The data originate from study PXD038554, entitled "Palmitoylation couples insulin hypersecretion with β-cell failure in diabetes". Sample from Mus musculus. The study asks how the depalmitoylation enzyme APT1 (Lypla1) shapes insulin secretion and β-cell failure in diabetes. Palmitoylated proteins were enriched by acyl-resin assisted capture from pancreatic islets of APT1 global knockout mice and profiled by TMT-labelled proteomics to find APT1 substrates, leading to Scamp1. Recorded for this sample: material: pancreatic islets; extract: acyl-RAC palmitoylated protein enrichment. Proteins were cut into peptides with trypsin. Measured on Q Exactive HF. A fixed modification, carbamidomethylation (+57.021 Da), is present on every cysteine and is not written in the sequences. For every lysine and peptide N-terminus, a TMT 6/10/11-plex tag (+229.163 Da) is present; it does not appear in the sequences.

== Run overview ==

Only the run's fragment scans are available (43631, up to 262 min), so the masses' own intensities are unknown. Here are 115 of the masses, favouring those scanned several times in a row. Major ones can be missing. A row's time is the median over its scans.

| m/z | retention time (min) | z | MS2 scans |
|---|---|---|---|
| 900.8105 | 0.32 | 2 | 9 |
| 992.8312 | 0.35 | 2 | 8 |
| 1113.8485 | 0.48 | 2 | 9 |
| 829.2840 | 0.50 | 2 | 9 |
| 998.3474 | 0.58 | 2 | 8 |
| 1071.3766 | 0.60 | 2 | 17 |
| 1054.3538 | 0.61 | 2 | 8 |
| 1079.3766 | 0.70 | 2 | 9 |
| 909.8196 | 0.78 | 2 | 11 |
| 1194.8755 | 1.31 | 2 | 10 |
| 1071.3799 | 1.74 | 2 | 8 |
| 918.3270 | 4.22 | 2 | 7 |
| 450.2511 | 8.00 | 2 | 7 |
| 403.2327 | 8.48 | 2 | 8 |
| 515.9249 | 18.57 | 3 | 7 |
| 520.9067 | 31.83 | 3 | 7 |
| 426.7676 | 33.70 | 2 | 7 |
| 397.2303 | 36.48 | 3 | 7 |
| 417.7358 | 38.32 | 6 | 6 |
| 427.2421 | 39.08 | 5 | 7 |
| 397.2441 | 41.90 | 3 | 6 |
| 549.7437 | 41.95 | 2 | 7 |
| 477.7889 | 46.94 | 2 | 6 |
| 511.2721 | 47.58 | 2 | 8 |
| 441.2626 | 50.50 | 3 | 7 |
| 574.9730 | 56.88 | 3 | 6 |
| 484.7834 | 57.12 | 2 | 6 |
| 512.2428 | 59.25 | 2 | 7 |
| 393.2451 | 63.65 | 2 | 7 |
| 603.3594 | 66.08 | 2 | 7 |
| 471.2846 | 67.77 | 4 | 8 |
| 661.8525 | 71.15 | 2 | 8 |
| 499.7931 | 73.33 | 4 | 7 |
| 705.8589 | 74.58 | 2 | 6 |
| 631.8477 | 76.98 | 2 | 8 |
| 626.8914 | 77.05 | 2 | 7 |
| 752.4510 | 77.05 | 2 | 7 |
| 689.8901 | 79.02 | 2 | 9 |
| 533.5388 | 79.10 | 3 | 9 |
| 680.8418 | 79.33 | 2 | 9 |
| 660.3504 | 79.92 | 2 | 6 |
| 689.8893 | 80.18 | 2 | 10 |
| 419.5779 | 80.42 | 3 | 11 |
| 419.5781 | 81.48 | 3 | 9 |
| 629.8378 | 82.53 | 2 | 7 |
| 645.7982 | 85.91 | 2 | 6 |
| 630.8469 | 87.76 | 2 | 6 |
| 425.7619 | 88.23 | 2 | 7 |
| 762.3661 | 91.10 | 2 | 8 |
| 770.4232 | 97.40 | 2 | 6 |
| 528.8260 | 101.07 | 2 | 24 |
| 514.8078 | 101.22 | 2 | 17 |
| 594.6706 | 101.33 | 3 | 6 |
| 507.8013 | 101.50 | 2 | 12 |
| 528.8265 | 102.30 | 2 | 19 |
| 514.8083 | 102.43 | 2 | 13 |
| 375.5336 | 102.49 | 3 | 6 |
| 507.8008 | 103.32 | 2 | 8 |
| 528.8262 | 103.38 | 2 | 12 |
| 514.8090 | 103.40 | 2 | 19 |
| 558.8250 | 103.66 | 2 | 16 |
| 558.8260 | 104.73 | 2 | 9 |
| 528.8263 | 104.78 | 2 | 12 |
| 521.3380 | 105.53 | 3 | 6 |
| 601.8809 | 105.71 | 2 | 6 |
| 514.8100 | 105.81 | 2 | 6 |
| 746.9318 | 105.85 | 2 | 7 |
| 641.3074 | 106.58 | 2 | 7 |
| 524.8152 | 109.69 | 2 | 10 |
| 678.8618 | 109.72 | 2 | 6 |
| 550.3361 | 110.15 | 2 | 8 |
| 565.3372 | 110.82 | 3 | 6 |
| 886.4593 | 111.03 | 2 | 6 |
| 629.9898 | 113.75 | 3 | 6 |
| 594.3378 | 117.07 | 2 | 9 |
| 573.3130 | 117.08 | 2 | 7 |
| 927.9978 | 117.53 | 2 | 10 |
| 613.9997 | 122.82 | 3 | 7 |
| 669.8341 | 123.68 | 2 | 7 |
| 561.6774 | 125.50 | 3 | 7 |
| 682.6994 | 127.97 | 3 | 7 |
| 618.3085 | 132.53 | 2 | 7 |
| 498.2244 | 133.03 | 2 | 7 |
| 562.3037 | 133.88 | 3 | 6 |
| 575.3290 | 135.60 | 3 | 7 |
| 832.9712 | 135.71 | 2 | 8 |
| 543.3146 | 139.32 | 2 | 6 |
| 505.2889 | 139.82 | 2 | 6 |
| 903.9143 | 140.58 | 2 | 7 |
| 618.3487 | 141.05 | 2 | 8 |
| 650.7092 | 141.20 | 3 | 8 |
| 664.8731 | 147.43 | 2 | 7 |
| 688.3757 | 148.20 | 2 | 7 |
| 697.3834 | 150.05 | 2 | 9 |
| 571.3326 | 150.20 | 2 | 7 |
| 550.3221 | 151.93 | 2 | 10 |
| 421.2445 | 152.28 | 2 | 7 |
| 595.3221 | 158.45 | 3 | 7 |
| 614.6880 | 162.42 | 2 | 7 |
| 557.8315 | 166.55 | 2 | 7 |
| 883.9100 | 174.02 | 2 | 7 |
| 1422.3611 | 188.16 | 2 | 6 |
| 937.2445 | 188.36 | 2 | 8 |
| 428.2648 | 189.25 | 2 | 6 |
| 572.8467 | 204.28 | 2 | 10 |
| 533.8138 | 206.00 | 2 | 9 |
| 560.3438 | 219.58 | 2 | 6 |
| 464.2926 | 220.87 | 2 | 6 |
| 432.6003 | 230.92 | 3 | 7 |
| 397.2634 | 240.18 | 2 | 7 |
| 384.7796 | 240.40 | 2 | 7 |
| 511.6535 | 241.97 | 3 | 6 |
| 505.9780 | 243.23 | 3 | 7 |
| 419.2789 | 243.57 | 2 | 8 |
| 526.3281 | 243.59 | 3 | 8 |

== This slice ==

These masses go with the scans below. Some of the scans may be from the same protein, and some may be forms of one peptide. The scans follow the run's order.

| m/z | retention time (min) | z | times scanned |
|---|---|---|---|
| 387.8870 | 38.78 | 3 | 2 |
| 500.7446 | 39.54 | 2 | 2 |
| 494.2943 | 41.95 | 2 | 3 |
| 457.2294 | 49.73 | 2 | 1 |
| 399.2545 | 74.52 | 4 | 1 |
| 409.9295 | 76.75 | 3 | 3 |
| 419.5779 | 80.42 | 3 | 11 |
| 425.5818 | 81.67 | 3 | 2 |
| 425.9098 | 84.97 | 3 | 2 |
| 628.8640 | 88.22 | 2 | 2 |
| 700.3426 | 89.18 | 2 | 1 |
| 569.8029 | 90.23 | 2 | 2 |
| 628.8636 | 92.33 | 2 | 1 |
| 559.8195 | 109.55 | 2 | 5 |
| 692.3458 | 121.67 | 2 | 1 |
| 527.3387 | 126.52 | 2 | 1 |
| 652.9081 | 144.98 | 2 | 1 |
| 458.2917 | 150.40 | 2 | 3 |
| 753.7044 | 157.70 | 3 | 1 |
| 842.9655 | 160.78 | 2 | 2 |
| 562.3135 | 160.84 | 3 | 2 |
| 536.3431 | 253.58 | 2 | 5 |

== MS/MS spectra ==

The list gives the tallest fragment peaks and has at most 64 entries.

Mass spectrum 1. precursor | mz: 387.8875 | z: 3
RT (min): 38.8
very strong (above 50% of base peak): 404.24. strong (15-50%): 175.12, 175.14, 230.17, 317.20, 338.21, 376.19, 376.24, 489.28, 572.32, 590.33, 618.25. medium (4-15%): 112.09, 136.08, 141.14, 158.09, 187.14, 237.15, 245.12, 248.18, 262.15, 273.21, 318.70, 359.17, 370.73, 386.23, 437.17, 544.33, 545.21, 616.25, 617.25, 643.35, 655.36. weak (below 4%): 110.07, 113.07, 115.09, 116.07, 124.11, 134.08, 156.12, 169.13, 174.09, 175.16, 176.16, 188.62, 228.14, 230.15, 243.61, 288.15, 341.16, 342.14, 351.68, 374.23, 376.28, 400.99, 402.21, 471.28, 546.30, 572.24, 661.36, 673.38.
Putative peptide: SSPATLNSR
Probability: 99%
Next best: nothing close
From: Trypsin (P00761, Sus scrofa), a common contaminant
Fragment annotation:
y(1): 175.12
y(2): 262.15
y(3): 376.19
y(4): 489.28
y(5): 590.33
y(6): 661.36
b(1): 317.20
b(2): 404.24
b(4): 572.32
b(5): 673.38
y(1)-NH3: 158.09
y(2)-NH3: 245.12
y(3)-NH3: 359.17
y(6)-H2O: 643.35
b(2)-H2O: 386.23
b(5)-H2O: 655.36
a(2): 376.24
a(4): 544.33
LN internal: 228.14
imm R-NH3: 112.09
whole tag: 230.17

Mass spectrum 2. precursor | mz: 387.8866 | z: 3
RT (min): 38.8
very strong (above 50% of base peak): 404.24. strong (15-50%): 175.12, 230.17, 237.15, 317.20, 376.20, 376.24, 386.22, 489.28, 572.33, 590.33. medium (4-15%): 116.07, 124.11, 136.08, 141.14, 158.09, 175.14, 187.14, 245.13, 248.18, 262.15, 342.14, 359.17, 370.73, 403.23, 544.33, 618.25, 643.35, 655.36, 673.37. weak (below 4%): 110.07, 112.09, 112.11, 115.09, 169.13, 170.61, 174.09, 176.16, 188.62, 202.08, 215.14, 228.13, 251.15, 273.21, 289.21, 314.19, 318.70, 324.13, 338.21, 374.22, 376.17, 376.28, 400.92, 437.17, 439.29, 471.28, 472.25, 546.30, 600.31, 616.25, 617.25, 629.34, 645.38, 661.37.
Same precursor as scan 1 and at about the same time. Shared peaks include scan 1's b(4), b(5), y(1), y(2), y(3), y(4), y(5) and y(6).
Putative peptide: SSPATLNSR
Probability: 99%
Next best: nothing close
From: Trypsin (P00761, Sus scrofa), a common contaminant
Fragment annotation:
y(1): 175.12
y(2): 262.15
y(3): 376.20
y(4): 489.28
y(5): 590.33
y(6): 661.37
b(1): 317.20
b(2): 404.24
b(4): 572.33
b(5): 673.37
y(1)-NH3: 158.09
y(2)-NH3: 245.13
y(3)-NH3: 359.17
y(4)-NH3: 472.25
y(6)-H2O: 643.35
b(2)-H2O: 386.22
b(5)-H2O: 655.36
a(1): 289.21
a(2): 376.24
a(4): 544.33
a(5): 645.38
NS-CO internal: 174.09
TL-CO internal: 187.14
NS internal: 202.08
TL internal: 215.14
LN internal: 228.13
imm R-NH3: 112.09
whole tag: 230.17

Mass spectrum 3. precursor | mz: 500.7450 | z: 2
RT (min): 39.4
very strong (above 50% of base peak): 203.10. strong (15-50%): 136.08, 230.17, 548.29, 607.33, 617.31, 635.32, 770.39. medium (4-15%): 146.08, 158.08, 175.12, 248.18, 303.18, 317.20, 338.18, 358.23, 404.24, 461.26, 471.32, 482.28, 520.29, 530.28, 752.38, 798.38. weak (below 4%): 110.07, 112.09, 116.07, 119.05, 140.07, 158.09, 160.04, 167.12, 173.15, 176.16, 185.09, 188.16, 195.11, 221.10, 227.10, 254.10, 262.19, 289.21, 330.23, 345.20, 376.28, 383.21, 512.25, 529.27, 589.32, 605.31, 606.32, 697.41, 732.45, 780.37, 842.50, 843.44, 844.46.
Putative peptide: SSGSSYPS
Probability: 98%
Next best: nothing close
From: Trypsin (P00761, Sus scrofa), a common contaminant
Fragment annotation:
y(2): 203.10
b(1): 317.20
b(2): 404.24
b(3): 461.26
b(4): 548.29
b(5): 635.32
b(6): 798.38
y(2)-H2O: 185.09
b(4)-H2O: 530.28
b(5)-H2O: 617.31
b(6)-H2O: 780.37
a(1): 289.21
a(4): 520.29
a(5): 607.33
a(6): 770.39
imm Y: 136.08
whole tag: 230.17

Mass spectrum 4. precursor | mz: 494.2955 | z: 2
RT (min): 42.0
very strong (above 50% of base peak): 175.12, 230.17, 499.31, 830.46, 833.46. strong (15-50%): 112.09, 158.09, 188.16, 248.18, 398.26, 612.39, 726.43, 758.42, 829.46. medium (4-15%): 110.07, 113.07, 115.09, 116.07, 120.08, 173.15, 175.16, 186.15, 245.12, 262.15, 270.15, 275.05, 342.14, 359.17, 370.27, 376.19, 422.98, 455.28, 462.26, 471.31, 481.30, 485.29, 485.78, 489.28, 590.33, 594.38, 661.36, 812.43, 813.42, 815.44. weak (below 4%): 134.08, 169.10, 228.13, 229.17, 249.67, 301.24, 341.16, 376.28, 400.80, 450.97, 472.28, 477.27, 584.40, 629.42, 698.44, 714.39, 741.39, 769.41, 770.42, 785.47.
Compared with scan 2, the neutral mass is about 174.06 Da lighter. Shared peaks include that scan's y(1), y(2), y(3), y(4), y(5) and y(6). Shifted by that mass: that scan's b(4) to 398.26 (b(2) here), b(5) to 499.31 (b(3) here).
Putative peptide: PATLNSR
Probability: 99%
Next best: nothing close
From: Trypsin (P00761, Sus scrofa), a common contaminant
Fragment annotation:
y(1): 175.12
y(2): 262.15
y(3): 376.19
y(4): 489.28
y(5): 590.33
y(6): 661.36
b(2): 398.26
b(3): 499.31
b(4): 612.39
b(5): 726.43
y(1)-NH3: 158.09
y(2)-NH3: 245.12
y(3)-NH3: 359.17
b(3)-H2O: 481.30
b(4)-H2O: 594.38
a(2): 370.27
a(3): 471.31
a(4): 584.40
a(5): 698.44
prec-H2O++: 485.29
prec-NH3++: 485.78
imm R-NH3: 112.09
whole tag: 230.17

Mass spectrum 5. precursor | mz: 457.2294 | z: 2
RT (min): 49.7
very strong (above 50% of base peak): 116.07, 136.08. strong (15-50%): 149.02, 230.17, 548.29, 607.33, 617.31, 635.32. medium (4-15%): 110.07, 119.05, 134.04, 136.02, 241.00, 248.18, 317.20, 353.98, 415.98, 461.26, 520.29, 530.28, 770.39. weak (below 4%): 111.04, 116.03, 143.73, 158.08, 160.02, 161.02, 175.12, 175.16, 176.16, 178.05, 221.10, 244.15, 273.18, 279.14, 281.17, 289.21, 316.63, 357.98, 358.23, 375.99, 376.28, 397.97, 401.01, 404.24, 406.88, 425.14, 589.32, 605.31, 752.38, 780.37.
Compared with scan 3, this peptide measures about 87.03 Da lighter. Shared peaks include scan 3's b(1), b(2), b(3), b(4) and b(5). Shifted by that mass: scan 3's y(2) to 116.07 (y(1) here).
Putative peptide: SSGSSYP
Probability: 99%
Next best: nothing close
From: Trypsin (P00761, Sus scrofa), a common contaminant
Fragment annotation:
y(1): 116.07
y(2): 279.14
b(1): 317.20
b(2): 404.24
b(3): 461.26
b(4): 548.29
b(5): 635.32
b(4)-H2O: 530.28
b(5)-H2O: 617.31
b(6)-H2O: 780.37
a(1): 289.21
a(4): 520.29
a(5): 607.33
imm Y: 136.08
whole tag: 230.17

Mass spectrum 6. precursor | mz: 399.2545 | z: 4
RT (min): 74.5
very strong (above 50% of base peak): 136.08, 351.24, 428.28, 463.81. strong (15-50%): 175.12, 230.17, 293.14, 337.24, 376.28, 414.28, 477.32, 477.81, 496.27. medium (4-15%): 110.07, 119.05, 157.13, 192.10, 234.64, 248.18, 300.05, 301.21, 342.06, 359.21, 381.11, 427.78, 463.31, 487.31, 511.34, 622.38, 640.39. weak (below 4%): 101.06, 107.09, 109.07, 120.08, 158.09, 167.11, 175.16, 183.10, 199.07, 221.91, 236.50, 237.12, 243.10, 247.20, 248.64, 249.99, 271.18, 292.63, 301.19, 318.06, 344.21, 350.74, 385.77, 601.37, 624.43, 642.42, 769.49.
Putative peptide: NKPGVYTK
Probability: 99%
Next best: nothing close
From: Trypsin (P00761, Sus scrofa), a common contaminant
Fragment annotation:
y(1): 376.28
y(2): 477.32
y(3): 640.39
b(1): 344.21
b(2)++: 351.24
b(4)++: 428.28
b(5)++: 477.81
y(3)-H2O: 622.38
imm Y: 136.08
whole tag: 230.17

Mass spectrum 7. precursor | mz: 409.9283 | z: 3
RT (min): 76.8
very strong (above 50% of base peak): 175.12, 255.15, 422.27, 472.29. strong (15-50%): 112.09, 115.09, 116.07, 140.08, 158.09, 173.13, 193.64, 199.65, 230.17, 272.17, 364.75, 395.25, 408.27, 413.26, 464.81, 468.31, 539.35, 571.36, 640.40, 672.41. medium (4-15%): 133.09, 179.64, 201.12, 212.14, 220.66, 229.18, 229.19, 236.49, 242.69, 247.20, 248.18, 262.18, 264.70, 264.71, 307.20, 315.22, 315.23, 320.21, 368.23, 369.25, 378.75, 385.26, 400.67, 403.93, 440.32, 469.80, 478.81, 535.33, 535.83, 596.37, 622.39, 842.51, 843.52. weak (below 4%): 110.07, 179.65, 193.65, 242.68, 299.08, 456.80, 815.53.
Putative peptide: RVATVSLPR
Probability: 99%
Next best: nothing close
From: Trypsin (P00761, Sus scrofa), a common contaminant
Fragment annotation:
y(1): 175.12
y(2): 272.17
y(3): 385.26
y(4): 472.29
y(5): 571.36
y(6): 672.41
y(8): 842.51
b(1)++: 193.64
b(5)++: 378.75
b(6): 843.52
b(6)++: 422.27
b(7)++: 478.81
y(1)-NH3: 158.09
y(2)-NH3: 255.15
y(3)-NH3: 368.23
b(2)-NH3: 468.31
b(3)-NH3: 539.35
b(4)-NH3: 640.40
b(4)-H2O++: 320.21
b(6)-H2O++: 413.26
b(7)-H2O++: 469.80
a(6): 815.53
prec-H2O+++: 403.93
TV-CO internal: 173.13
TV internal: 201.12
imm R-NH3: 112.09
whole tag: 230.17

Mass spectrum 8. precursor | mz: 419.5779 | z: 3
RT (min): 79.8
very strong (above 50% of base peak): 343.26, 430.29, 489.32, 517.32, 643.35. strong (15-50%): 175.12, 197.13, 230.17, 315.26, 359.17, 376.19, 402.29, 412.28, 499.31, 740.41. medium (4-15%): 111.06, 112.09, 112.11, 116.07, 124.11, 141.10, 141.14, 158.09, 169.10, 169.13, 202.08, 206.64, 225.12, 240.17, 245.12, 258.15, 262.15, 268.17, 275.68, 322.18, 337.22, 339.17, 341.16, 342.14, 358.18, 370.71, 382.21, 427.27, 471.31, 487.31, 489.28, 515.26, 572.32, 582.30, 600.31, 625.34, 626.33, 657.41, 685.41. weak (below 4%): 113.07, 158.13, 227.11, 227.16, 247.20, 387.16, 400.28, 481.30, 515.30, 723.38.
Relative to scan 1, this peptide measures about 95.07 Da heavier. The peaks in common include scan 1's y(1), y(2), y(3) and y(4).
Putative peptide: LSSPAT(-h2o)LNSR
Probability: 90%
Next best: nothing close
From: Trypsin (P00761, Sus scrofa), a common contaminant
Fragment annotation:
y(1): 175.12
y(2): 262.15
y(3): 376.19
y(4): 489.28
y(5): 572.32
y(6): 643.35
y(6)++: 322.18
y(7): 740.41
y(7)++: 370.71
b(1): 343.26
b(2): 430.29
b(3): 517.32
b(5): 685.41
y(1)-NH3: 158.09
y(2)-NH3: 245.12
y(3)-H2O: 358.18
y(3)-NH3: 359.17
y(6)-H2O: 625.34
y(6)-NH3: 626.33
y(7)-NH3: 723.38
b(2)-H2O: 412.28
b(3)-H2O: 499.31
a(1): 315.26
a(2): 402.29
a(3): 489.32
a(5): 657.41
PA-CO internal: 141.10
PA internal: 169.10
T(-h2o)L-CO internal: 169.13
T(-h2o)L internal: 197.13
NS internal: 202.08
AT(-h2o)L internal: 268.17
SPAT(-h2o) internal: 339.17
AT(-h2o)LN internal: 382.21
imm R-NH3: 112.09
whole tag: 230.17

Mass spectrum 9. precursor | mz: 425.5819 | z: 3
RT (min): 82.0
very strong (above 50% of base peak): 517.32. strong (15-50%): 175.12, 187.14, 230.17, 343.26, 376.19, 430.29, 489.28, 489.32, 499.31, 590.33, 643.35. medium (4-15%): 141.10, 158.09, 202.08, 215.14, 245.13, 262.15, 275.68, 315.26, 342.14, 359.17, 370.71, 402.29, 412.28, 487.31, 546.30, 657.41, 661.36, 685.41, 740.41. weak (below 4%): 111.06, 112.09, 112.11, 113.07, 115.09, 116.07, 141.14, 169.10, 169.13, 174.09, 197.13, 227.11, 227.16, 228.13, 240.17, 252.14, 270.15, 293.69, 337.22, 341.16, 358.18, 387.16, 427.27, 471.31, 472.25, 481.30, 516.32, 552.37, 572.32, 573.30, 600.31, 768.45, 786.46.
Compared with scan 8, the neutral mass is about 18.01 Da heavier. Shared peaks include scan 8's b(1), b(2), b(3), b(5), y(1), y(2), y(3) and y(4). Moved by the same mass: scan 8's y(5) to 590.33, y(6) to 661.36.
Putative peptide: LSSPATLNSR
Probability: 99%
Next best: nothing close
From: Trypsin (P00761, Sus scrofa), a common contaminant
Fragment annotation:
y(1): 175.12
y(2): 262.15
y(3): 376.19
y(4): 489.28
y(5): 590.33
y(6): 661.36
b(1): 343.26
b(2): 430.29
b(3): 517.32
b(5): 685.41
b(6): 786.46
y(1)-NH3: 158.09
y(2)-NH3: 245.13
y(3)-H2O: 358.18
y(3)-NH3: 359.17
y(4)-NH3: 472.25
y(5)-H2O: 572.32
y(5)-NH3: 573.30
y(6)-H2O: 643.35
y(7)-H2O: 740.41
y(7)-H2O++: 370.71
b(2)-H2O: 412.28
b(3)-H2O: 499.31
b(6)-H2O: 768.45
a(1): 315.26
a(2): 402.29
a(3): 489.32
a(5): 657.41
PA-CO internal: 141.10
PA internal: 169.10
NS-CO internal: 174.09
TL-CO internal: 187.14
TL-H2O internal: 197.13
NS internal: 202.08
TL internal: 215.14
LN internal: 228.13
PAT-H2O internal: 252.14
PAT internal: 270.15
imm R-NH3: 112.09
whole tag: 230.17

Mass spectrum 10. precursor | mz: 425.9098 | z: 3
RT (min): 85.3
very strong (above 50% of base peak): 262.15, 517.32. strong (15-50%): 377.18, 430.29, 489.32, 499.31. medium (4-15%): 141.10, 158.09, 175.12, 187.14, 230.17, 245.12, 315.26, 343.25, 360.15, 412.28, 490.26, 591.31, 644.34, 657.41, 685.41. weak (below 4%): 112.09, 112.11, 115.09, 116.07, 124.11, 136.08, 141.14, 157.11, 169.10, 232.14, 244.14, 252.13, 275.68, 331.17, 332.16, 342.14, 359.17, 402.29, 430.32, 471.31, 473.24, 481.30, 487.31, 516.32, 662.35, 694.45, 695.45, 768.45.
Relative to scan 9, the neutral mass is about 0.98 Da heavier. The peaks in common include that scan's b(1), b(2), b(3), b(5), y(1) and y(2). Shifted by that mass: scan 9's y(3) to 377.18, y(4) to 490.26, y(5) to 591.31, y(6) to 662.35.
Putative peptide: LSSPATLN(deam)SR
Probability: 99%
Next best: nothing close
From: Trypsin (P00761, Sus scrofa), a common contaminant
Fragment annotation:
y(1): 175.12
y(2): 262.15
y(3): 377.18
y(4): 490.26
y(5): 591.31
y(6): 662.35
b(1): 343.25
b(2): 430.29
b(3): 517.32
b(5): 685.41
y(1)-H2O: 157.11
y(1)-NH3: 158.09
y(2)-H2O: 244.14
y(2)-NH3: 245.12
y(3)-H2O: 359.17
y(3)-NH3: 360.15
y(4)-NH3: 473.24
y(6)-H2O: 644.34
b(2)-H2O: 412.28
b(3)-H2O: 499.31
b(6)-H2O: 768.45
a(1): 315.26
a(2): 402.29
a(3): 489.32
a(5): 657.41
PA-CO internal: 141.10
PA internal: 169.10
imm R-NH3: 112.09
whole tag: 230.17

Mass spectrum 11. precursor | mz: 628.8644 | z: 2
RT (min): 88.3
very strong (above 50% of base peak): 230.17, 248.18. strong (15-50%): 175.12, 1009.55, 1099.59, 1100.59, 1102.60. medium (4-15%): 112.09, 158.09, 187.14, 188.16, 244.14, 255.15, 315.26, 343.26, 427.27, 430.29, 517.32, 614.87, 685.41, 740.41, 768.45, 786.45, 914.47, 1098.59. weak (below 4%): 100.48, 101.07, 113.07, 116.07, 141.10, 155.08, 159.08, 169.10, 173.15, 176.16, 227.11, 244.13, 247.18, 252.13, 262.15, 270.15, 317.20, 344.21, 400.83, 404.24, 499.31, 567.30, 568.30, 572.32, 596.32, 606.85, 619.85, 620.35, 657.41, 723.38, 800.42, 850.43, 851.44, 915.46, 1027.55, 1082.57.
Same neutral mass as scan 8, at another charge, but 9 min later. A modification may sit on another residue here, which would move the fragments between the two sites. The peaks in common include that scan's b(1), b(2), b(3), b(5), y(1), y(5) and y(7).
Putative peptide: LSSPATLNS(-h2o)R
Probability: 85%
Next best: nothing close
From: Trypsin (P00761, Sus scrofa), a common contaminant
Fragment annotation:
y(1): 175.12
y(2): 244.14
y(5): 572.32
y(7): 740.41
y(9): 914.47
b(1): 343.26
b(2): 430.29
b(3): 517.32
b(5): 685.41
b(6): 786.45
y(1)-NH3: 158.09
y(2)-NH3: 227.11
y(7)-NH3: 723.38
b(3)-H2O: 499.31
b(6)-H2O: 768.45
a(1): 315.26
a(5): 657.41
prec-H2O++: 619.85
prec-NH3++: 620.35
PAT-H2O internal: 252.13
PAT internal: 270.15
imm R-NH3: 112.09
whole tag: 230.17

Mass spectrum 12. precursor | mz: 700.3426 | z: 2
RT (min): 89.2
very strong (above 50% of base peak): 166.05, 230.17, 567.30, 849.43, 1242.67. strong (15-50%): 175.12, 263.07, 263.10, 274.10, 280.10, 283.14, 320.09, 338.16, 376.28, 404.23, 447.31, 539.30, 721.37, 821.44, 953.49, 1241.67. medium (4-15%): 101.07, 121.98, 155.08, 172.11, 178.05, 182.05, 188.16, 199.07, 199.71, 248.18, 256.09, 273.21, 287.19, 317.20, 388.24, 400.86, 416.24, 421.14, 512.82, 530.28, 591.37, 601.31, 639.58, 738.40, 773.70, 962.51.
Putative peptide: SSYPGQITGNM(ox)
Probability: 99%
Next best: nothing close
From: Trypsin (P00761, Sus scrofa), a common contaminant
Fragment annotation:
y(1): 166.05
y(2): 280.10
b(1): 317.20
b(2): 404.23
b(3): 567.30
b(5): 721.37
b(6): 849.43
b(7): 962.51
y(2)-NH3: 263.07
y(3)-NH3: 320.09
y(4)-NH3: 421.14
a(3): 539.30
a(6): 821.44
PGQ internal: 283.14
imm Q: 101.07
whole tag: 230.17

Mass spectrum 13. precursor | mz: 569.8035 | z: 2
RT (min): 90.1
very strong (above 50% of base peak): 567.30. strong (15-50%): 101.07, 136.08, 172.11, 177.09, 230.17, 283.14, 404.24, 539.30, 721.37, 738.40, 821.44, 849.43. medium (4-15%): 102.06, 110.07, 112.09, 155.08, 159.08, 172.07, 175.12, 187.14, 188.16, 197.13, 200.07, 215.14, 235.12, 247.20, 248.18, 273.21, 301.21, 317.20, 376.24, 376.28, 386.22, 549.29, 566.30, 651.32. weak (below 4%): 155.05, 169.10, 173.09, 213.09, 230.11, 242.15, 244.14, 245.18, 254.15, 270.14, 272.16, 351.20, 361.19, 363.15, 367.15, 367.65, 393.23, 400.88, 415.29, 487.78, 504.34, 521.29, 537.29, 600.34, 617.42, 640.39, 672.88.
Relative to scan 12, this peptide measures about 261.08 Da lighter. The peaks in common include that scan's b(1), b(2), b(3), b(5) and b(6).
Putative peptide: SSYPGQITG
Probability: 99%
Next best: nothing close
From: Trypsin (P00761, Sus scrofa), a common contaminant
Fragment annotation:
y(2): 177.09
b(1): 317.20
b(2): 404.24
b(3): 567.30
b(5): 721.37
b(6): 849.43
y(2)-H2O: 159.08
y(3)-H2O: 272.16
b(2)-H2O: 386.22
b(3)-H2O: 549.29
a(2): 376.24
a(3): 539.30
a(6): 821.44
PG internal: 155.08
IT-CO internal: 187.14
IT-H2O internal: 197.13
IT internal: 215.14
QI internal: 242.15
PGQ internal: 283.14
imm Q: 101.07
imm Y: 136.08
whole tag: 230.17

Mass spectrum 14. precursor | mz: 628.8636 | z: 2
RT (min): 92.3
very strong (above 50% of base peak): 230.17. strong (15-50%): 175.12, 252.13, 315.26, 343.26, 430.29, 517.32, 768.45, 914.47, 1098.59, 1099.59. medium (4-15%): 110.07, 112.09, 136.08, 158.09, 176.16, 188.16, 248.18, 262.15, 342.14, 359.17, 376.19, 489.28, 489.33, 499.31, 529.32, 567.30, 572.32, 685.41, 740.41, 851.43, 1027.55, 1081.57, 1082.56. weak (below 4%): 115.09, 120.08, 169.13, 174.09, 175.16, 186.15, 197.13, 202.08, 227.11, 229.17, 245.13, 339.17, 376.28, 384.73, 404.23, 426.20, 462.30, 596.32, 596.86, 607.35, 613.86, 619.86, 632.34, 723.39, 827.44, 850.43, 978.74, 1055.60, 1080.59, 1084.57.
Same neutral mass as scan 8, in a different charge state, but 13 min later. The peaks in common include scan 8's b(3), b(5), y(1), y(2), y(3), y(4), y(5) and y(7).
Putative peptide: LSSPAT(-h2o)LNSR
Probability: 90%
Next best: nothing close
From: Trypsin (P00761, Sus scrofa), a common contaminant
Fragment annotation:
y(1): 175.12
y(2): 262.15
y(3): 376.19
y(4): 489.28
y(5): 572.32
y(7): 740.41
y(8): 827.44
y(9): 914.47
b(1): 343.26
b(2): 430.29
b(3): 517.32
b(5): 685.41
b(6): 768.45
y(1)-NH3: 158.09
y(2)-NH3: 245.13
y(3)-NH3: 359.17
y(7)-NH3: 723.39
b(3)-H2O: 499.31
a(1): 315.26
a(3): 489.33
prec-H2O++: 619.86
T(-h2o)L-CO internal: 169.13
NS-CO internal: 174.09
T(-h2o)L internal: 197.13
NS internal: 202.08
PAT(-h2o) internal: 252.13
SPAT(-h2o) internal: 339.17
imm R-NH3: 112.09
whole tag: 230.17

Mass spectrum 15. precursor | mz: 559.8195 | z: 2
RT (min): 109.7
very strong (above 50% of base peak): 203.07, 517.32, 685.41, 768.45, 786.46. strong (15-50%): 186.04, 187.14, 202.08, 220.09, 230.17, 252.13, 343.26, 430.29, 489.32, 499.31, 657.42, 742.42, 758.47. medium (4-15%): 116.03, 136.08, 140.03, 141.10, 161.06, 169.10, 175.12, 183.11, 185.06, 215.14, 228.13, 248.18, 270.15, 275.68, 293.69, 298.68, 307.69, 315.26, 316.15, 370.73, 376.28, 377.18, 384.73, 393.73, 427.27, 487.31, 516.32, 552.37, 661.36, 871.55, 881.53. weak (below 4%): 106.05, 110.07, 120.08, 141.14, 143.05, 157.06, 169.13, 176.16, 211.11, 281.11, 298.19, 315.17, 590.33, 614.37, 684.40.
Against scan 9, the neutral mass is about 156.10 Da lighter. Recurring here: that scan's b(1), b(2), b(3), b(5) and b(6). Moved by the same mass: that scan's y(2) to 106.05 (y(1) here), y(3) to 220.09 (y(2) here).
Putative peptide: LSSPATLNS
Probability: 99%
Next best: nothing close
From: Trypsin (P00761, Sus scrofa), a common contaminant
Fragment annotation:
y(1): 106.05
y(2): 220.09
b(1): 343.26
b(2): 430.29
b(3): 517.32
b(4): 614.37
b(5): 685.41
b(6): 786.46
y(2)-H2O: 202.08
y(2)-NH3: 203.07
y(3)-H2O: 315.17
y(3)-NH3: 316.15
b(3)-H2O: 499.31
b(6)-H2O: 768.45
b(7)-H2O: 881.53
a(1): 315.26
a(3): 489.32
a(5): 657.42
a(6): 758.47
PA-CO internal: 141.10
PA internal: 169.10
TL-CO internal: 187.14
TL internal: 215.14
LN internal: 228.13
PAT-H2O internal: 252.13
PAT internal: 270.15
whole tag: 230.17

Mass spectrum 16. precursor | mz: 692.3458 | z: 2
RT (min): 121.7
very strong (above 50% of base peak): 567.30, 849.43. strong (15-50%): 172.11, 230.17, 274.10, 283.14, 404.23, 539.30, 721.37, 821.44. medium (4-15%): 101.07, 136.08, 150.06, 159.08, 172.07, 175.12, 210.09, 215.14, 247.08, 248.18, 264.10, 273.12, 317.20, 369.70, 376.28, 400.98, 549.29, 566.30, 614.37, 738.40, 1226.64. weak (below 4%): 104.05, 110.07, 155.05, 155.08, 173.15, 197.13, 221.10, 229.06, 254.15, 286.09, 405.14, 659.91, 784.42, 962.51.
Against scan 12, this peptide measures about 15.99 Da lighter. Shared peaks include scan 12's b(1), b(2), b(3), b(5), b(6) and b(7). Moved by the same mass: scan 12's y(1) to 150.06, y(2) to 264.10.
Putative peptide: SSYPGQITGNM
Probability: 99%
Next best: nothing close
From: Trypsin (P00761, Sus scrofa), a common contaminant
Fragment annotation:
y(1): 150.06
y(2): 264.10
b(1): 317.20
b(2): 404.23
b(3): 567.30
b(5): 721.37
b(6): 849.43
b(7): 962.51
y(2)-NH3: 247.08
y(4)-NH3: 405.14
b(3)-H2O: 549.29
a(3): 539.30
a(6): 821.44
PG internal: 155.08
TG internal: 159.08
GN internal: 172.07
IT-H2O internal: 197.13
IT internal: 215.14
TGN internal: 273.12
PGQ internal: 283.14
imm Q: 101.07
imm M: 104.05
imm Y: 136.08
whole tag: 230.17

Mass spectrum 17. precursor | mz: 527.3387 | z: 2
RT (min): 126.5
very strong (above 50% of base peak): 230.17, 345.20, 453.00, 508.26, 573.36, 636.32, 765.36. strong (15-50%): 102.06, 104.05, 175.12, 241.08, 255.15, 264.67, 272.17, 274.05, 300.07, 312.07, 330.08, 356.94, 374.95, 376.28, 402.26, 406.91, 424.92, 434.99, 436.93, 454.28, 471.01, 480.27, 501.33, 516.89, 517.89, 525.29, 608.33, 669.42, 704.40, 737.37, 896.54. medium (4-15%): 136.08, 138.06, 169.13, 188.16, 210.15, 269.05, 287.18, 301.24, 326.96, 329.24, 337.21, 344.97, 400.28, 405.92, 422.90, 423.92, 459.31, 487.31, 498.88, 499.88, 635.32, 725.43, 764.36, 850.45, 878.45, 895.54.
Putative peptide: VATVS(-h2o)LPR
Probability: 40%
Next best: nothing close
From: Trypsin (P00761, Sus scrofa), a common contaminant, if the peptide is right
Fragment annotation:
y(1): 175.12
y(2): 272.17
y(4): 454.28
y(7): 725.43
b(1): 329.24
b(2): 400.28
b(3): 501.33
b(5): 669.42
y(2)-NH3: 255.15
a(1): 301.24
whole tag: 230.17

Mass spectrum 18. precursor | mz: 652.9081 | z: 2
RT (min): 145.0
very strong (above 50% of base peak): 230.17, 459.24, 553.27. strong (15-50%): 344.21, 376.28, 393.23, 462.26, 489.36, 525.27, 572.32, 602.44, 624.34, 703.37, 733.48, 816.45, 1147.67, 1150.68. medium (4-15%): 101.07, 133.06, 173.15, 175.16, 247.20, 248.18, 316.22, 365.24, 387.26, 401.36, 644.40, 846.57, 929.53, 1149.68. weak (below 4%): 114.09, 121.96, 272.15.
Putative peptide: NDIMLIK
Probability: 90%
Next best: NDLMLIK (10%)
Leucine and isoleucine cannot be told apart here.
From: Trypsin (P00761, Sus scrofa) (or a close relative), a common contaminant
Fragment annotation, assuming the first:
y(1): 376.28
y(2): 489.36
y(3): 602.44
y(4): 733.48
y(5): 846.57
b(1): 344.21
b(2): 459.24
b(3): 572.32
b(4): 703.37
b(5): 816.45
b(6): 929.53
a(1): 316.22
prec-NH3++: 644.40
whole tag: 230.17

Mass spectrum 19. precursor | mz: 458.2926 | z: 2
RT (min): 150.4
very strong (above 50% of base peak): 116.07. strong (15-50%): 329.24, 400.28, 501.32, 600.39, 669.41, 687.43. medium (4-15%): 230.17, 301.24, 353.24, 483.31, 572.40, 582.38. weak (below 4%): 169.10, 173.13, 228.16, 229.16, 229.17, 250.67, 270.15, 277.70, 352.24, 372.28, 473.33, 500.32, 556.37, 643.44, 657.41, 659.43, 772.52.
Putative peptide: VATVSLP
Probability: 99%
Next best: nothing close
From: Trypsin (P00761, Sus scrofa), a common contaminant
Fragment annotation:
y(1): 116.07
y(2): 229.16
b(1): 329.24
b(2): 400.28
b(3): 501.32
b(4): 600.39
b(5): 687.43
b(3)-H2O: 483.31
b(4)-H2O: 582.38
b(5)-H2O: 669.41
a(1): 301.24
a(2): 372.28
a(3): 473.33
a(4): 572.40
a(5): 659.43
whole tag: 230.17

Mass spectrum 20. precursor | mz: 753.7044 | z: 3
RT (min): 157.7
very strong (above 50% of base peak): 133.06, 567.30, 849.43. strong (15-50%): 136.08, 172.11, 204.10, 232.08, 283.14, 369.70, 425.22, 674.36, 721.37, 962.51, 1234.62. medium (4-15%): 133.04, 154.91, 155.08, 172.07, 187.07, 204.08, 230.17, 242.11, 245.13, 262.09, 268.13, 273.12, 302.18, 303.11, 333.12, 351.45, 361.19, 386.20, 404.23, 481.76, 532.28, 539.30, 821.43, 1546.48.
Compared with scan 16, this peptide measures about 875.41 Da heavier. Recurring here: that scan's b(2), b(3), b(5), b(6) and b(7).
Putative peptide: SSYPGQITGNMICVGFLEG
Probability: 90%
Next best: nothing close
From: Trypsin (P00761, Sus scrofa), a common contaminant
Fragment annotation:
b(2): 404.23
b(3): 567.30
b(5): 721.37
b(6): 849.43
b(7): 962.51
b(10): 1234.62
y(2)-H2O: 187.07
a(3): 539.30
a(6): 821.43
PG internal: 155.08
GN internal: 172.07
TGN internal: 273.12
PGQ internal: 283.14
GNM internal: 303.11
ITGN internal: 386.20
imm C(cam): 133.04
imm Y: 136.08
whole tag: 230.17

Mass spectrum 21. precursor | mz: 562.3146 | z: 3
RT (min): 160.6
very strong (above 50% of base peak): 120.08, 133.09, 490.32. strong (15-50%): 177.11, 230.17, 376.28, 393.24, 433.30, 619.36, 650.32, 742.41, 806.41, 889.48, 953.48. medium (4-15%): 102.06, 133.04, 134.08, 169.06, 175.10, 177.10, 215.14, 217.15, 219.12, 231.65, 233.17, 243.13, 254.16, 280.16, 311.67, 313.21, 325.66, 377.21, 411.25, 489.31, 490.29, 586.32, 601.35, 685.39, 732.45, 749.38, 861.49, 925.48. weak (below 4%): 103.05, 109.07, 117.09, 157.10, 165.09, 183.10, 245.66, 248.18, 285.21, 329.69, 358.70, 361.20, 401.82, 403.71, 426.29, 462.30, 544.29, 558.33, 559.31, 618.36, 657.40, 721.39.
Putative peptide: M(ox)ICVGFLEGGK
Probability: 99%
Next best: nothing close
From: Trypsin (P00761, Sus scrofa) (or a close relative), a common contaminant
Fragment annotation:
y(1): 376.28
y(2): 433.30
y(2)++: 217.15
y(3): 490.32
y(3)++: 245.66
y(4): 619.36
y(5): 732.45
b(1): 377.21
b(2): 490.29
b(3): 650.32
b(4): 749.38
b(5): 806.41
b(6): 953.48
y(4)-H2O: 601.35
b(2)-CH4SO: 426.29
b(3)-CH4SO: 586.32
b(4)-CH4SO: 685.39
b(5)-CH4SO: 742.41
b(6)-CH4SO: 889.48
a(2): 462.30
a(6): 925.48
VG internal: 157.10
LE-CO internal: 215.14
LE internal: 243.13
imm E: 102.06
imm F: 120.08
imm C(cam): 133.04
whole tag: 230.17

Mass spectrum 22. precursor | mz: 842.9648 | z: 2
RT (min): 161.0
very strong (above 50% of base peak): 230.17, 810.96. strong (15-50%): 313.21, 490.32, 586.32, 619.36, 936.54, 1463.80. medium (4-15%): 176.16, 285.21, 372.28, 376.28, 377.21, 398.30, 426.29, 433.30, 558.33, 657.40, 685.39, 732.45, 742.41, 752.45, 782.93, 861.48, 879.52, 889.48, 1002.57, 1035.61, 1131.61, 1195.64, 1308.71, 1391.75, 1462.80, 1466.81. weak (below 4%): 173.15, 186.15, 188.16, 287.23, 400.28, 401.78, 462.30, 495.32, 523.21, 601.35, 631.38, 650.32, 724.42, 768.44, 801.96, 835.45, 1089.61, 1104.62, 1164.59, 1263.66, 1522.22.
Same neutral mass as scan 21, in a different charge state and at about the same time. Shared peaks include scan 21's b(1), b(3), y(1), y(2), y(3), y(4) and y(5).
Putative peptide: M(ox)ICVGFLEGGK
Probability: 99%
Next best: nothing close
From: Trypsin (P00761, Sus scrofa) (or a close relative), a common contaminant
Fragment annotation:
y(1): 376.28
y(2): 433.30
y(3): 490.32
y(4): 619.36
y(5): 732.45
y(6): 879.52
y(7): 936.54
y(8): 1035.61
y(9): 1195.64
b(1): 377.21
b(3): 650.32
y(4)-H2O: 601.35
b(2)-CH4SO: 426.29
b(3)-CH4SO: 586.32
b(4)-CH4SO: 685.39
b(5)-CH4SO: 742.41
b(6)-CH4SO: 889.48
b(7)-CH4SO: 1002.57
b(8)-CH4SO: 1131.61
a(2): 462.30
prec-CH4SO++: 810.96
whole tag: 230.17

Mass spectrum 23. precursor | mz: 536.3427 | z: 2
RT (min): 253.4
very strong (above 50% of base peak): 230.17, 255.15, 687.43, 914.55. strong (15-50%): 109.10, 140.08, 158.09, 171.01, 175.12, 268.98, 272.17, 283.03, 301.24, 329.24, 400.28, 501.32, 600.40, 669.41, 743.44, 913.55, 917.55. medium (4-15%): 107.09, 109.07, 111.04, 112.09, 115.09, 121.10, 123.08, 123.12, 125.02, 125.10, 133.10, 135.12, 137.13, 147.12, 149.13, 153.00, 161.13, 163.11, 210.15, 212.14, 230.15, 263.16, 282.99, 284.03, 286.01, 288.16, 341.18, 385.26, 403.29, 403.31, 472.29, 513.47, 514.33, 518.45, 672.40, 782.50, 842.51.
Against scan 7, the neutral mass is about 156.09 Da lighter. Shared peaks include that scan's y(1), y(2), y(3), y(4) and y(6). Moved by the same mass: that scan's b(6) to 687.43 (b(5) here).
Putative peptide: VATVSLPR
Probability: 99%
Next best: nothing close
From: Trypsin (P00761, Sus scrofa), a common contaminant
Fragment annotation:
y(1): 175.12
y(2): 272.17
y(3): 385.26
y(4): 472.29
y(6): 672.40
y(7): 743.44
b(1): 329.24
b(2): 400.28
b(3): 501.32
b(4): 600.40
b(5): 687.43
y(1)-NH3: 158.09
y(2)-NH3: 255.15
b(5)-H2O: 669.41
b(6)-H2O: 782.50
a(1): 301.24
TVS internal: 288.16
imm R-NH3: 112.09
whole tag: 230.17

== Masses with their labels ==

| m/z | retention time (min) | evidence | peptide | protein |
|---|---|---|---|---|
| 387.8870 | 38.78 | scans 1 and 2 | SSPATLNSR | Trypsin (P00761) of Sus scrofa, a contaminant |
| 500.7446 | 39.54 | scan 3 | SSGSSYPS | Trypsin (P00761) of Sus scrofa, a contaminant |
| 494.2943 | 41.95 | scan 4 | PATLNSR | Trypsin (P00761) of Sus scrofa, a contaminant |
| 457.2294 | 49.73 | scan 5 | SSGSSYP | Trypsin (P00761) of Sus scrofa, a contaminant |
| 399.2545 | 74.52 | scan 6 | NKPGVYTK | Trypsin (P00761) of Sus scrofa, a contaminant |
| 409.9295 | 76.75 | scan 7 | RVATVSLPR | Trypsin (P00761) of Sus scrofa, a contaminant |
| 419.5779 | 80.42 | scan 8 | LSSPAT(-h2o)LNSR | Trypsin (P00761) of Sus scrofa, a contaminant |
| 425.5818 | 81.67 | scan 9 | LSSPATLNSR | Trypsin (P00761) of Sus scrofa, a contaminant |
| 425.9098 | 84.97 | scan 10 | LSSPATLN(deam)SR | Trypsin (P00761) of Sus scrofa, a contaminant |
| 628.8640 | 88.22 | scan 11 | LSSPATLNS(-h2o)R | Trypsin (P00761) of Sus scrofa, a contaminant |
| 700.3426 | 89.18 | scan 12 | SSYPGQITGNM(ox) | Trypsin (P00761) of Sus scrofa, a contaminant |
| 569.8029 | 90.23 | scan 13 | SSYPGQITG | Trypsin (P00761) of Sus scrofa, a contaminant |
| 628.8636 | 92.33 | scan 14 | LSSPAT(-h2o)LNSR | Trypsin (P00761) of Sus scrofa, a contaminant |
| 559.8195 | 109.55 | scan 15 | LSSPATLNS | Trypsin (P00761) of Sus scrofa, a contaminant |
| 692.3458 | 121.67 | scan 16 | SSYPGQITGNM | Trypsin (P00761) of Sus scrofa, a contaminant |
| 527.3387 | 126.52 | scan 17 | VATVS(-h2o)LPR (only a guess) | Trypsin (P00761) of Sus scrofa, a contaminant, if the peptide is right |
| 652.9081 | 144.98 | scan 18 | NDIMLIK | Trypsin (P00761) of Sus scrofa (or a close relative), a contaminant |
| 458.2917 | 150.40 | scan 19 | VATVSLP | Trypsin (P00761) of Sus scrofa, a contaminant |
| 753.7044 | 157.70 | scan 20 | SSYPGQITGNMICVGFLEG | Trypsin (P00761) of Sus scrofa, a contaminant |
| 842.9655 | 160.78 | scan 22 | M(ox)ICVGFLEGGK | Trypsin (P00761) of Sus scrofa (or a close relative), a contaminant |
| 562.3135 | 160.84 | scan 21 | M(ox)ICVGFLEGGK | Trypsin (P00761) of Sus scrofa (or a close relative), a contaminant |
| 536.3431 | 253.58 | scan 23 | VATVSLPR | Trypsin (P00761) of Sus scrofa, a contaminant |

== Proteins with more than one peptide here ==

- Scans 1, 2, 3, 4, 5, 6, 7, 8, 9, 10, 11, 12, 13, 14, 15, 16, 18, 19, 20, 21, 22 and 23: 15 peptides of Trypsin (P00761, Sus scrofa), a common contaminant. These scans cover residues 91-115, 134-141, 158-178 and 209-216 of its 231 residues. 2 of the peptides could also come from a close relative. Scan 17 may belong here too.